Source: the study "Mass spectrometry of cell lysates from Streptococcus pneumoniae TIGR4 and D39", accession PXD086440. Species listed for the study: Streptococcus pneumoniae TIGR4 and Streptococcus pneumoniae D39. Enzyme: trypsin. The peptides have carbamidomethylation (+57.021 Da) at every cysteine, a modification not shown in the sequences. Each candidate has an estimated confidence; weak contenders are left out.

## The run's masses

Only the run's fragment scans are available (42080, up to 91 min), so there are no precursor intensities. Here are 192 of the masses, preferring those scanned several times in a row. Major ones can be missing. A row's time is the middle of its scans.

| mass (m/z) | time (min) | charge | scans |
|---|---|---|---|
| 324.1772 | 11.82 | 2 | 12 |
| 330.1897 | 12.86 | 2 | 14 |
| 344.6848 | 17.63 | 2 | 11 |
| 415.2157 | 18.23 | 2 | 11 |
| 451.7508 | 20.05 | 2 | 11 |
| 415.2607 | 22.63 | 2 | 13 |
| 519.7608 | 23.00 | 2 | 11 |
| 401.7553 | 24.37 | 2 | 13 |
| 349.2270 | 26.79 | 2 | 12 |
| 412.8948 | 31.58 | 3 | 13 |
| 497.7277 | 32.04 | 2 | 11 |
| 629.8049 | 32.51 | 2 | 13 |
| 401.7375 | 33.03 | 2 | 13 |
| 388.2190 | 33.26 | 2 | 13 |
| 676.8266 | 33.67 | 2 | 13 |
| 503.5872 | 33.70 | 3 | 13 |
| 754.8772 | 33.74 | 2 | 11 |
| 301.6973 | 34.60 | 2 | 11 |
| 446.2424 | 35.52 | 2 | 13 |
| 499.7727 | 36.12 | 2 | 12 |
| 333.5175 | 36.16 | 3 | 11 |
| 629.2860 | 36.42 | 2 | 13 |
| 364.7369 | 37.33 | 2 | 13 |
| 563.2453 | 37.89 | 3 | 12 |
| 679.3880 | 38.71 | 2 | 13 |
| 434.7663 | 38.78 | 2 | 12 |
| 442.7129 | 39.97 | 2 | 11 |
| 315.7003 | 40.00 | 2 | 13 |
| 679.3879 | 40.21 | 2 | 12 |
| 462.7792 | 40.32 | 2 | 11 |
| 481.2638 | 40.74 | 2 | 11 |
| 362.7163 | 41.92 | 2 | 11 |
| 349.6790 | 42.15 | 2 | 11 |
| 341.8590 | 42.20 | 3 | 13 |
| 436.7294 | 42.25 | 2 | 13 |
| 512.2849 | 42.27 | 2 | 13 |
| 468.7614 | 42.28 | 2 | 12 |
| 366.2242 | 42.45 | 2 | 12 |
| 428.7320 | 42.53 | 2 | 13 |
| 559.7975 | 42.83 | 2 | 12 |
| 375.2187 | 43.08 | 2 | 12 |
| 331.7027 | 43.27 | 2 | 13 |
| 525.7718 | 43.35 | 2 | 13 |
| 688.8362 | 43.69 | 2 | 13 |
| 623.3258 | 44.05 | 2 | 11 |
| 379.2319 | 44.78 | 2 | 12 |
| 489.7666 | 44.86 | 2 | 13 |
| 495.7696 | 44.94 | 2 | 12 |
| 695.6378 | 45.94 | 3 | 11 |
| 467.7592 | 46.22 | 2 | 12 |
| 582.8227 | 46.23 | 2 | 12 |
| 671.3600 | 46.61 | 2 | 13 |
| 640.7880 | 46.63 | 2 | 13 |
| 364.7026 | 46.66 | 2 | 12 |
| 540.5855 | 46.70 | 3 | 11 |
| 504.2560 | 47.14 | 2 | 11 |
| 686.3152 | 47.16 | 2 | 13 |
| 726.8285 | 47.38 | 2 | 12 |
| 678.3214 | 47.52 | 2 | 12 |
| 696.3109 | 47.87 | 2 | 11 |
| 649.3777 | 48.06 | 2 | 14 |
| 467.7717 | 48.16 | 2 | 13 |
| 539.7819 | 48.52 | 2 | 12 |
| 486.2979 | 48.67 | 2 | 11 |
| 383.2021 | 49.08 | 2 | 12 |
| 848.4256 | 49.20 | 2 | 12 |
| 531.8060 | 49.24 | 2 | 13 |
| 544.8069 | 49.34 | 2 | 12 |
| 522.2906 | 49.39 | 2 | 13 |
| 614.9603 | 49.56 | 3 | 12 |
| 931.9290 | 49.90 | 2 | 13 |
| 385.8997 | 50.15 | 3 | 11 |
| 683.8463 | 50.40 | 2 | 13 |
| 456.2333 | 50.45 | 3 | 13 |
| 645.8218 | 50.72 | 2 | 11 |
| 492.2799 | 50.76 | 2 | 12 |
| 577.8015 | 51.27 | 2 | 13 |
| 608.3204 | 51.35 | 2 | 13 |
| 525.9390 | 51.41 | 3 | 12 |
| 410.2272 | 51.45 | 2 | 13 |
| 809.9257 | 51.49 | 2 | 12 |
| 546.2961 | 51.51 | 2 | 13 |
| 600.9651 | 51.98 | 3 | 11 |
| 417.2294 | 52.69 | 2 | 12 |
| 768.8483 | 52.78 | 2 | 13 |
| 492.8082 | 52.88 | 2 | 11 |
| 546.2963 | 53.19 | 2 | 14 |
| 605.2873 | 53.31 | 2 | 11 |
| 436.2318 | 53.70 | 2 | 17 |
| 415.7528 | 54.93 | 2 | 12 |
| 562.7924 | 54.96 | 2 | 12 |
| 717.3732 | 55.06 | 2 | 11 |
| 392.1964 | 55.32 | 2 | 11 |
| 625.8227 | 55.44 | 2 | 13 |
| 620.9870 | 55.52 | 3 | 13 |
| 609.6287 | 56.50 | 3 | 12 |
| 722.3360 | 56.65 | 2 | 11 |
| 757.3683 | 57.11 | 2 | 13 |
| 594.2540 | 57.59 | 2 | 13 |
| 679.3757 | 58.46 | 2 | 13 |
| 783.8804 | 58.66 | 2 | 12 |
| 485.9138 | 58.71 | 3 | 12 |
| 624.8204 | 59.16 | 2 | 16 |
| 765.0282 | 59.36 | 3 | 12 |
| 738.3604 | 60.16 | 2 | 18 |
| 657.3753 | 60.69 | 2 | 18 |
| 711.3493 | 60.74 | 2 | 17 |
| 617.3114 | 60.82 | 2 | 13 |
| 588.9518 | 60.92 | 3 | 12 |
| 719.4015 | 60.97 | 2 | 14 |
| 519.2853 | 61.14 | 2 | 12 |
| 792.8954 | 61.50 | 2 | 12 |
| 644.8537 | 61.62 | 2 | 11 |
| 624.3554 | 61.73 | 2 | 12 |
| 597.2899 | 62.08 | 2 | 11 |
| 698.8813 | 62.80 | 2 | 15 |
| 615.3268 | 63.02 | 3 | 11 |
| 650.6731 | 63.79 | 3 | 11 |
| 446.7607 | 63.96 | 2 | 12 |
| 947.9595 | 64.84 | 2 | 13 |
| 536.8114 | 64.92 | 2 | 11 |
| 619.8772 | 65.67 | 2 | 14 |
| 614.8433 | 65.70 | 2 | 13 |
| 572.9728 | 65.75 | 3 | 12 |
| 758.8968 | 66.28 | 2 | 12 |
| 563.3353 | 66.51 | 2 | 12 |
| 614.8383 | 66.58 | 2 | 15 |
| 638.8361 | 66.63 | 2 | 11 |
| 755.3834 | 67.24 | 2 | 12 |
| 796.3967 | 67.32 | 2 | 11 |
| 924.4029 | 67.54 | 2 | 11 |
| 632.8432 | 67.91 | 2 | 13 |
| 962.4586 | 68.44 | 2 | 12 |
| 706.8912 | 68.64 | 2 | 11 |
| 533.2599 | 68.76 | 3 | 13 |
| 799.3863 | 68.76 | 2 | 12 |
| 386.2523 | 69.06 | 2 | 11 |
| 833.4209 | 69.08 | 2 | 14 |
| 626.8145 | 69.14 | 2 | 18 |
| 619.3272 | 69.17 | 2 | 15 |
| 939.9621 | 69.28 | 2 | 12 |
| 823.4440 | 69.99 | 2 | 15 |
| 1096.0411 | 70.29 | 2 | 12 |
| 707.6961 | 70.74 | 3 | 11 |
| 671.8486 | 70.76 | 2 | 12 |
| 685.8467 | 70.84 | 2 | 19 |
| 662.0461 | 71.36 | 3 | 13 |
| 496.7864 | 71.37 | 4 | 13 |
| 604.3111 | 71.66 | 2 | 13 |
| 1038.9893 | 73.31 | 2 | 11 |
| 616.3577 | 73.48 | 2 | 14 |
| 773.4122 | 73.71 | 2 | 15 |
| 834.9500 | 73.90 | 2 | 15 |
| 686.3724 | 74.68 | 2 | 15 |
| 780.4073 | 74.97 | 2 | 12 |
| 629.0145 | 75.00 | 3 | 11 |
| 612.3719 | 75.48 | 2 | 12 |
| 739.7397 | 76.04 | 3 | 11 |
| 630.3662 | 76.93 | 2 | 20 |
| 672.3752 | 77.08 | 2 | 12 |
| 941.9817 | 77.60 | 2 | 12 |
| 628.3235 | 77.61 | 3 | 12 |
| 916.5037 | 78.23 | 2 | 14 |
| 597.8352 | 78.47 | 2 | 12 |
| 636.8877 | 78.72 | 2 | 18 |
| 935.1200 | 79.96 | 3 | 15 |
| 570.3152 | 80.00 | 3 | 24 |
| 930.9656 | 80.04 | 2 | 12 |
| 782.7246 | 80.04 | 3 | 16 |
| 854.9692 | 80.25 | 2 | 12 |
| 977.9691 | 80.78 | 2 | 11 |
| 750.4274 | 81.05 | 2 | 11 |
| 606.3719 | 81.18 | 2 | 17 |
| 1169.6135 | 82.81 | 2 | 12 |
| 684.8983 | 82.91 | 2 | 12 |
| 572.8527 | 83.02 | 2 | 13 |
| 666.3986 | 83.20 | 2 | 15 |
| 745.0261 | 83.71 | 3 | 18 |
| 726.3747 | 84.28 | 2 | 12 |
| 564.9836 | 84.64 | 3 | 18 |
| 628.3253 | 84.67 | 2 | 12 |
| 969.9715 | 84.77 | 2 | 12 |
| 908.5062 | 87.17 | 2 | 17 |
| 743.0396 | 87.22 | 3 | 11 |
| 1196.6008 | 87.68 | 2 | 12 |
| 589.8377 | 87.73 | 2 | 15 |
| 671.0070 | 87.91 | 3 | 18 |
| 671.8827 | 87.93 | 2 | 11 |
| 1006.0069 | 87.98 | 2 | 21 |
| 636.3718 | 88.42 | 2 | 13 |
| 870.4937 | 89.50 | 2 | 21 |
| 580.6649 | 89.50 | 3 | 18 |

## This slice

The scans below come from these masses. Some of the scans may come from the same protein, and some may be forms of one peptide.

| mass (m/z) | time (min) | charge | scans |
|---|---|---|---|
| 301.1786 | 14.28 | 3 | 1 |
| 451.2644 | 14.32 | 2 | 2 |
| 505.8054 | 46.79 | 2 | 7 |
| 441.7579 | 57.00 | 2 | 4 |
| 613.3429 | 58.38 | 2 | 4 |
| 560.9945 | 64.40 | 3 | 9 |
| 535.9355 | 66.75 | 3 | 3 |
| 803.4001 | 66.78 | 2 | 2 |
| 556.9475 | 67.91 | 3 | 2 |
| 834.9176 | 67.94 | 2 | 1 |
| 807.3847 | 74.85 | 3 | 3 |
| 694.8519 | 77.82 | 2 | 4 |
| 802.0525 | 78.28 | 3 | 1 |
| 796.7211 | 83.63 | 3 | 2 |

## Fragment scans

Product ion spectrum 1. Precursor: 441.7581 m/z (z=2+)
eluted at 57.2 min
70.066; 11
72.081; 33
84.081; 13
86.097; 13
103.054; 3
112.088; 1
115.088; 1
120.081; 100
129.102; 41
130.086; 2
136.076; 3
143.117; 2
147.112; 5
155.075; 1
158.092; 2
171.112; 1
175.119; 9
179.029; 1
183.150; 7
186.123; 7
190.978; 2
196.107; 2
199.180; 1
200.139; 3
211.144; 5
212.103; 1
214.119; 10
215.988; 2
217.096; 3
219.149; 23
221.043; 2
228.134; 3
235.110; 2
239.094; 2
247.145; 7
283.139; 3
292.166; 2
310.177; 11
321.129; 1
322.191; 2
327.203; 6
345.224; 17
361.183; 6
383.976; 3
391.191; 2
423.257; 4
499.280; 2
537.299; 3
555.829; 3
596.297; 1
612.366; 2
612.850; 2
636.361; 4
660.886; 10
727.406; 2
Rank 1: VFVNLYK (prob. 0.98)
Protein: Valine--tRNA ligase (valS, Q97S45)
Fragment ions: 72.081 -> imm(V); 84.081 -> imm(K-NH3); 86.097 -> imm(L/I); 120.081 -> imm(F); 129.102 -> y(1)-H2O; 130.086 -> y(1)-NH3; 136.076 -> imm(Y); 147.112 -> y(1); 186.123 -> int. VN-CO; 200.139 -> int. NL-CO; 214.119 -> int. VN; 219.149 -> a(2); 228.134 -> int. NL; 247.145 -> b(2); 292.166 -> y(2)-H2O; 310.177 -> y(2); 327.203 -> int. VNL; 361.183 -> int. FVN; 423.257 -> y(3); 537.299 -> y(4); 636.361 -> y(5)

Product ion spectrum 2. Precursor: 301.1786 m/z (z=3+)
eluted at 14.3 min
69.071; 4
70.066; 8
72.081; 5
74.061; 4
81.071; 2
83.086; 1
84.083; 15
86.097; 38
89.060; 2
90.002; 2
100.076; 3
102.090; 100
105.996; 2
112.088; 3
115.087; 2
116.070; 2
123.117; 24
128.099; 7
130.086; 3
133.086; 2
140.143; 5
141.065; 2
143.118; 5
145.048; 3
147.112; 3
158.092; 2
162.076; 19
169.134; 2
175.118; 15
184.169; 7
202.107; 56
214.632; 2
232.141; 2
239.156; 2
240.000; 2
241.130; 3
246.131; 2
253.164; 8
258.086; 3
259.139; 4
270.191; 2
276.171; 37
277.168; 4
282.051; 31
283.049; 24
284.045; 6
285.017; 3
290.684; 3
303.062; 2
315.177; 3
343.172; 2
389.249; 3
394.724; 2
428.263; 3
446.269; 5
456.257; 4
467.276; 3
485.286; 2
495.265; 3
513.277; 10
Rank 1: LRGEGITR (prob. 0.99)
Protein: Valine--tRNA ligase (valS, Q97S45)
Fragment ions: 74.061 -> imm(T); 86.097 -> imm(L/I); 112.088 -> imm(R-NH3); 158.092 -> y(1)-NH3; 175.118 -> y(1); 214.632 -> y(4)-H2O(2+); 253.164 -> b(2)-NH3; 259.139 -> y(2)-NH3; 270.191 -> b(2); 276.171 -> y(2); 343.172 -> int. RGE; 389.249 -> y(3); 394.724 -> y(7)(2+); 428.263 -> y(4)-H2O; 446.269 -> y(4); 456.257 -> b(4); 495.265 -> b(5)-H2O; 513.277 -> b(5)

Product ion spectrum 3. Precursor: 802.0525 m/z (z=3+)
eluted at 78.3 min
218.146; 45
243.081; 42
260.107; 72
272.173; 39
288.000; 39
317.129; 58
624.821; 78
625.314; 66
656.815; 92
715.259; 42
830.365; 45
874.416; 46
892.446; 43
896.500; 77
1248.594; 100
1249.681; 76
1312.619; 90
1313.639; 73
Rank 1: MQGFDTLWLPGM(+15.99)DHAGIATQAK (prob. 0.60) / none of these (prob. 0.40)
Protein: Valine--tRNA ligase (valS, Q97S45), if the peptide is right
Fragment ions: 218.146 -> y(2); 243.081 -> b(2)-NH3; 260.107 -> b(2); 317.129 -> b(3); 624.821 -> y(13)-CH4SO(2+); 656.815 -> y(13)(2+); 896.500 -> y(9); 1312.619 -> y(13)

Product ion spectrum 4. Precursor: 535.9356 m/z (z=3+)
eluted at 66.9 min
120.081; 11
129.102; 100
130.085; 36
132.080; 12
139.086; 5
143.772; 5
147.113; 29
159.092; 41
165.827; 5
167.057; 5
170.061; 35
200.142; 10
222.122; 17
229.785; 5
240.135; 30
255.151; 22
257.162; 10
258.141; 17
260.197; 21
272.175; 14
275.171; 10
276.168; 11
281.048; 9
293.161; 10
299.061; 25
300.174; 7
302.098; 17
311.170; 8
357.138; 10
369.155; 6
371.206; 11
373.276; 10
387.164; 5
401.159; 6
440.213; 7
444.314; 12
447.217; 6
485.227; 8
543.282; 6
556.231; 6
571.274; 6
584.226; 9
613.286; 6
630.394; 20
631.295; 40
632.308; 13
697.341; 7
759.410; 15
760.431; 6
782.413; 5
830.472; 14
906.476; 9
Rank 1: WLDADVFKPSGDQK (prob. 0.99)
Protein: Valine--tRNA ligase (valS, Q97S45)
Fragment ions: 120.081 -> imm(F); 129.102 -> y(1)-H2O; 130.085 -> y(1)-NH3; 147.113 -> y(1); 159.092 -> imm(W); 257.162 -> y(2)-H2O; 258.141 -> y(2)-NH3; 272.175 -> a(2); 275.171 -> y(2); 300.174 -> b(2); 302.098 -> int. DAD; 357.138 -> int. PSGD; 447.217 -> y(4); 613.286 -> y(6)-H2O; 631.295 -> y(6); 759.410 -> y(7); 906.476 -> y(8)

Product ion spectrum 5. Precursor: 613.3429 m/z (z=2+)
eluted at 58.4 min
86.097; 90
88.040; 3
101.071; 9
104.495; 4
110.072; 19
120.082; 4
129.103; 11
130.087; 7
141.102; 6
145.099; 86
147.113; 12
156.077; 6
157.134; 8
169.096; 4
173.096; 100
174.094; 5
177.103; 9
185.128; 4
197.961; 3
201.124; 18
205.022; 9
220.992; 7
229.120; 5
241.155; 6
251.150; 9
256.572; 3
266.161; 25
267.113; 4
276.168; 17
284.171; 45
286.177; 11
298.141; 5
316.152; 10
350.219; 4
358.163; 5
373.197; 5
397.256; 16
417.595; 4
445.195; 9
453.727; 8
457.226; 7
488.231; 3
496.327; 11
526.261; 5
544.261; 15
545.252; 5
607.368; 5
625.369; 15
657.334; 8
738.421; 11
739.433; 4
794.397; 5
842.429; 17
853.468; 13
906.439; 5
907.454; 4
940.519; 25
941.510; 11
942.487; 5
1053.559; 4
Rank 1: TALSDIEVIHK (prob. 0.99)
Protein: Valine--tRNA ligase (valS, Q97S45)
Fragment ions: 86.097 -> imm(L/I); 88.040 -> imm(D); 110.072 -> imm(H); 129.103 -> y(1)-H2O; 130.087 -> y(1)-NH3; 145.099 -> a(2); 147.113 -> y(1); 157.134 -> int. AL-CO; 185.128 -> int. AL; 201.124 -> int. LS; 229.120 -> int. DI; 251.150 -> int. IH; 266.161 -> y(2)-H2O; 284.171 -> y(2); 286.177 -> b(3); 298.141 -> int. LSD-H2O; 316.152 -> int. LSD; 350.219 -> int. VIH; 358.163 -> int. DIE; 397.256 -> y(3); 445.195 -> int. SDIE; 457.226 -> int. DIEV; 488.231 -> b(5); 496.327 -> y(4); 607.368 -> y(5)-H2O; 625.369 -> y(5); 853.468 -> y(7); 940.519 -> y(8)

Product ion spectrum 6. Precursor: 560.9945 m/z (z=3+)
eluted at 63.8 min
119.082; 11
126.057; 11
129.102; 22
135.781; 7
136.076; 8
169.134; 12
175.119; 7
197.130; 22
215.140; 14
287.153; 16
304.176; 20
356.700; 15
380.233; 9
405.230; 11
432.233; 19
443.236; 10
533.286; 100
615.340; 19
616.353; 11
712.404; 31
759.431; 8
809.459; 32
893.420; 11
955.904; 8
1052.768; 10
Rank 1: AKPYSIVIPPPNVTGK (prob. 0.90)
Protein: Valine--tRNA ligase (valS, Q97S45)
Fragment ions: 129.102 -> y(1)-H2O; 136.076 -> imm(Y); 356.700 -> y(7)(2+); 405.230 -> y(8)(2+); 443.236 -> b(4)-NH3; 615.340 -> y(6); 712.404 -> y(7); 759.431 -> b(7); 809.459 -> y(8)

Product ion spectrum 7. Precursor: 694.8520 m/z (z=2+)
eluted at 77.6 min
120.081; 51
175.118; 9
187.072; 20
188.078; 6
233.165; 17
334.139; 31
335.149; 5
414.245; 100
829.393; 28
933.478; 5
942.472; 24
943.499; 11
Rank 1: GEFIINWDPAAR (prob. 0.99)
Protein: Valine--tRNA ligase (valS, Q97S45)
Fragment ions: 120.081 -> imm(F); 175.118 -> y(1); 187.072 -> b(2); 334.139 -> b(3); 414.245 -> y(4); 829.393 -> y(7); 942.472 -> y(8)

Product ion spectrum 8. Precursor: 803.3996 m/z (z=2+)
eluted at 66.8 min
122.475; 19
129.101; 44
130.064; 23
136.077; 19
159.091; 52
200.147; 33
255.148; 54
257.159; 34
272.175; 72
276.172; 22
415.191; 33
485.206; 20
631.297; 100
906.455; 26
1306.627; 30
Rank 1: WLDADVFKPSGDQK (prob. 0.90)
Protein: Valine--tRNA ligase (valS, Q97S45)
Fragment ions: 129.101 -> y(1)-H2O; 159.091 -> imm(W); 257.159 -> y(2)-H2O; 272.175 -> a(2); 276.172 -> int. FK; 415.191 -> b(3); 631.297 -> y(6); 906.455 -> y(8); 1306.627 -> y(12)

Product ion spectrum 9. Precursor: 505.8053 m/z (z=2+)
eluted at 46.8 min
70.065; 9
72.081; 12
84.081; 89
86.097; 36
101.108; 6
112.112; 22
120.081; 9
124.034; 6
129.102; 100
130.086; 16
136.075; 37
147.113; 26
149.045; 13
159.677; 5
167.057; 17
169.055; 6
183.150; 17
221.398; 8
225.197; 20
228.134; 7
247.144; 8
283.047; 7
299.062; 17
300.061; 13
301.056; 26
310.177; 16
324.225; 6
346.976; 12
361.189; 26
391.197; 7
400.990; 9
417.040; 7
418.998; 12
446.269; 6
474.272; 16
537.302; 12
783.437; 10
Relative to scan 1, this peptide measures about 128.09 Da heavier. Shared peaks include scan 1's y(1), y(2) and y(4).
Rank 1: KVFVNLYK (prob. 0.99)
Protein: Valine--tRNA ligase (valS, Q97S45)
Fragment ions: 72.081 -> imm(V); 84.081 -> imm(K-NH3); 86.097 -> imm(L/I); 101.108 -> a(1); 120.081 -> imm(F); 129.102 -> y(1)-H2O; 130.086 -> y(1)-NH3; 136.075 -> imm(Y); 147.113 -> y(1); 310.177 -> y(2); 361.189 -> int. FVN; 391.197 -> int. NLY; 474.272 -> int. FVNL; 537.302 -> y(4); 783.437 -> y(6)

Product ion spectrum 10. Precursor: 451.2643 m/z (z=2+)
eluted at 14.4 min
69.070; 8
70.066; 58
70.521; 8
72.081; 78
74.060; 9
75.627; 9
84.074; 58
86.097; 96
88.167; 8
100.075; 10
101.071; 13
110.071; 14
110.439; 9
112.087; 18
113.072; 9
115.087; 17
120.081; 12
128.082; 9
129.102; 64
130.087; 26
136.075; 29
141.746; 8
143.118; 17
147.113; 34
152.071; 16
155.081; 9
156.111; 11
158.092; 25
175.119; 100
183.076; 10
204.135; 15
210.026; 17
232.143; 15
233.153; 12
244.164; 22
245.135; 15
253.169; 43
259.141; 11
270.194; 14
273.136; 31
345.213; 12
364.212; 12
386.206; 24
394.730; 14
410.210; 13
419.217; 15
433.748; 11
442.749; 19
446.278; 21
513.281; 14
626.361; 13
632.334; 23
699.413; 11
The same neutral mass as scan 2, at another charge and at about the same time. Shared peaks include that scan's b(2), b(5), y(1), y(4) and y(7)(2+).
Rank 1: LRGEGITR (prob. 0.95)
Protein: Valine--tRNA ligase (valS, Q97S45)
Fragment ions: 74.060 -> imm(T); 86.097 -> imm(L/I); 112.087 -> imm(R-NH3); 158.092 -> y(1)-NH3; 175.119 -> y(1); 253.169 -> b(2)-NH3; 259.141 -> y(2)-NH3; 270.194 -> b(2); 364.212 -> b(7)(2+); 386.206 -> y(7)-NH3(2+); 394.730 -> y(7)(2+); 442.749 -> precursor-NH3(2+); 446.278 -> y(4); 513.281 -> b(5); 626.361 -> b(6); 632.334 -> y(6)

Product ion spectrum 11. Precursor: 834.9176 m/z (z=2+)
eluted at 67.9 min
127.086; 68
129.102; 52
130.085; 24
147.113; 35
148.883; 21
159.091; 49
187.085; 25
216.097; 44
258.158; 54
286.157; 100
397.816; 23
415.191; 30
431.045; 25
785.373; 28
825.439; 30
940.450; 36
Rank 1: VWEWKDEYATTIK (prob. 0.99)
Protein: Valine--tRNA ligase (valS, Q97S45)
Fragment ions: 129.102 -> y(1)-H2O; 130.085 -> y(1)-NH3; 147.113 -> y(1); 159.091 -> imm(W); 258.158 -> a(2); 286.157 -> b(2); 415.191 -> b(3); 785.373 -> y(12)(2+); 825.439 -> y(7); 940.450 -> y(8)

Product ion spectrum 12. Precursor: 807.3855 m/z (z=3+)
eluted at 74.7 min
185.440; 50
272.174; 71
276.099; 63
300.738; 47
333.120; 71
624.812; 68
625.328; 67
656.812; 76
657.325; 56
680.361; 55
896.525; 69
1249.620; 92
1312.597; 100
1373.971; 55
Rank 1: M(+15.99)QGFDTLWLPGM(+15.99)DHAGIATQAK (prob. 0.60) / none of these (prob. 0.40)
Protein: Valine--tRNA ligase (valS, Q97S45), if the peptide is right
Fragment ions: 276.099 -> b(2); 333.120 -> b(3); 656.812 -> y(13)(2+)

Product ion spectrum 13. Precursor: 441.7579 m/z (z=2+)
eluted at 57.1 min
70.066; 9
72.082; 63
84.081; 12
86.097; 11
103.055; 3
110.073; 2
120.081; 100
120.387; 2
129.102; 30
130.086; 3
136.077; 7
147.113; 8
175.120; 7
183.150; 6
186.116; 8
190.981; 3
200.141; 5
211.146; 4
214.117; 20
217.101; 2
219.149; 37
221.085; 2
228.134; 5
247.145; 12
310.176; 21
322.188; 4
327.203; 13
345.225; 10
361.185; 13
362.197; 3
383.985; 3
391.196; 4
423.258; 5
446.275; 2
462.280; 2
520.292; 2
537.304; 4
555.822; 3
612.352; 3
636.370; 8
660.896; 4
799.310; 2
Same precursor as scan 1 and at about the same time. Recurring here: that scan's b(2), y(1), y(2), y(3), y(4) and y(5).
Rank 1: VFVNLYK (prob. 0.99)
Protein: Valine--tRNA ligase (valS, Q97S45)
Fragment ions: 72.082 -> imm(V); 84.081 -> imm(K-NH3); 86.097 -> imm(L/I); 120.081 -> imm(F); 129.102 -> y(1)-H2O; 130.086 -> y(1)-NH3; 136.077 -> imm(Y); 147.113 -> y(1); 200.141 -> int. NL-CO; 214.117 -> int. VN; 219.149 -> a(2); 228.134 -> int. NL; 247.145 -> b(2); 310.176 -> y(2); 327.203 -> int. VNL; 361.185 -> int. FVN; 391.196 -> int. NLY; 423.258 -> y(3); 537.304 -> y(4); 636.370 -> y(5)

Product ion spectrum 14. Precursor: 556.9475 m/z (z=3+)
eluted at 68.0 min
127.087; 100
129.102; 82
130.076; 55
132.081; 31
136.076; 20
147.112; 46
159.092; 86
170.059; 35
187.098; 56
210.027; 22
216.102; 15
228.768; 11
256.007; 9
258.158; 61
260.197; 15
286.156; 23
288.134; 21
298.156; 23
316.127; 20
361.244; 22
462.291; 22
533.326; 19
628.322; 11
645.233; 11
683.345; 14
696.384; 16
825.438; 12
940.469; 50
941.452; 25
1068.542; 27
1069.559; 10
The same neutral mass as scan 11, in a different charge state and at about the same time. Recurring here: scan 11's b(2), y(1), y(7) and y(8).
Rank 1: VWEWKDEYATTIK (prob. 0.99)
Protein: Valine--tRNA ligase (valS, Q97S45)
Fragment ions: 129.102 -> y(1)-H2O; 136.076 -> imm(Y); 147.112 -> y(1); 159.092 -> imm(W); 258.158 -> a(2); 260.197 -> y(2); 286.156 -> b(2); 288.134 -> int. WE-CO; 316.127 -> int. WE; 361.244 -> y(3); 462.291 -> y(4); 533.326 -> y(5); 683.345 -> y(11)-H2O(2+); 696.384 -> y(6); 825.438 -> y(7); 940.469 -> y(8); 1068.542 -> y(9)

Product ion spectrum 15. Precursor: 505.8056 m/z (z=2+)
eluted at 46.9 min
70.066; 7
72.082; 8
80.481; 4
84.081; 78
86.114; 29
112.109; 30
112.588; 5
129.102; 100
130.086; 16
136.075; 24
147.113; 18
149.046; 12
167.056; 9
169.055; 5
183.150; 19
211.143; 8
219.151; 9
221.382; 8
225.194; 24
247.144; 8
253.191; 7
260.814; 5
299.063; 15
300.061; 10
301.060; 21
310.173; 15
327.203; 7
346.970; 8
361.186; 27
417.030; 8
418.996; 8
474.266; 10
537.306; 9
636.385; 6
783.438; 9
The same precursor as scan 9 and at about the same time. The peaks in common include scan 9's y(1), y(2), y(4) and y(6).
Rank 1: KVFVNLYK (prob. 0.99)
Protein: Valine--tRNA ligase (valS, Q97S45)
Fragment ions: 72.082 -> imm(V); 84.081 -> imm(K-NH3); 129.102 -> y(1)-H2O; 130.086 -> y(1)-NH3; 136.075 -> imm(Y); 147.113 -> y(1); 211.143 -> b(2)-NH3; 310.173 -> y(2); 537.306 -> y(4); 783.438 -> y(6)

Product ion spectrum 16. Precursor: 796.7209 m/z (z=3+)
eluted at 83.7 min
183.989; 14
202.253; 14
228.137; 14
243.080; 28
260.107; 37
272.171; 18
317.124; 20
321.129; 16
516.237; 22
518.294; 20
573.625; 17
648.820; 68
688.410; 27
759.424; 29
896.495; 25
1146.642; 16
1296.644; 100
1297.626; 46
Rank 1: MQGFDTLWLPGMDHAGIATQAK (prob. 0.90)
Protein: Valine--tRNA ligase (valS, Q97S45)
Fragment ions: 243.080 -> b(2)-NH3; 260.107 -> b(2); 317.124 -> b(3); 518.294 -> y(5); 648.820 -> y(13)(2+); 688.410 -> y(7); 759.424 -> y(8); 896.495 -> y(9); 1296.644 -> y(13)

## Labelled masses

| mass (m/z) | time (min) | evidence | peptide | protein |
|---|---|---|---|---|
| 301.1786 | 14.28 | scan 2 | LRGEGITR | valS |
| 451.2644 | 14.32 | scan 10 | LRGEGITR | valS |
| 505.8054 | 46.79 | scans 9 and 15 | KVFVNLYK | valS |
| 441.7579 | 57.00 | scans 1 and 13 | VFVNLYK | valS |
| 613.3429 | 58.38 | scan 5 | TALSDIEVIHK | valS |
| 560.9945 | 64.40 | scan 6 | AKPYSIVIPPPNVTGK | valS |
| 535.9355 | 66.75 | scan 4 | WLDADVFKPSGDQK | valS |
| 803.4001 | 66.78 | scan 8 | WLDADVFKPSGDQK | valS |
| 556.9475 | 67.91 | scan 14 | VWEWKDEYATTIK | valS |
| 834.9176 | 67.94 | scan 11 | VWEWKDEYATTIK | valS |
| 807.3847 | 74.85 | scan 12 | M(+15.99)QGFDTLWLPGM(+15.99)DHAGIATQAK (uncertain) | valS, if the peptide is right |
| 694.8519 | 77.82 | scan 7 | GEFIINWDPAAR | valS |
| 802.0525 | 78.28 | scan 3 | MQGFDTLWLPGM(+15.99)DHAGIATQAK (uncertain) | valS, if the peptide is right |
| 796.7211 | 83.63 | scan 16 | MQGFDTLWLPGMDHAGIATQAK | valS |

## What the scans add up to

- Scans 1, 2, 4, 5, 6, 7, 8, 9, 10, 11, 13, 14, 15 and 16: 9 peptides of Valine--tRNA ligase (valS, Q97S45). These scans cover residues 22-51, 72-93, 98-105, 117-129, 158-165 and 172-194 of its 883 residues. Scans 3 and 12 may belong here too.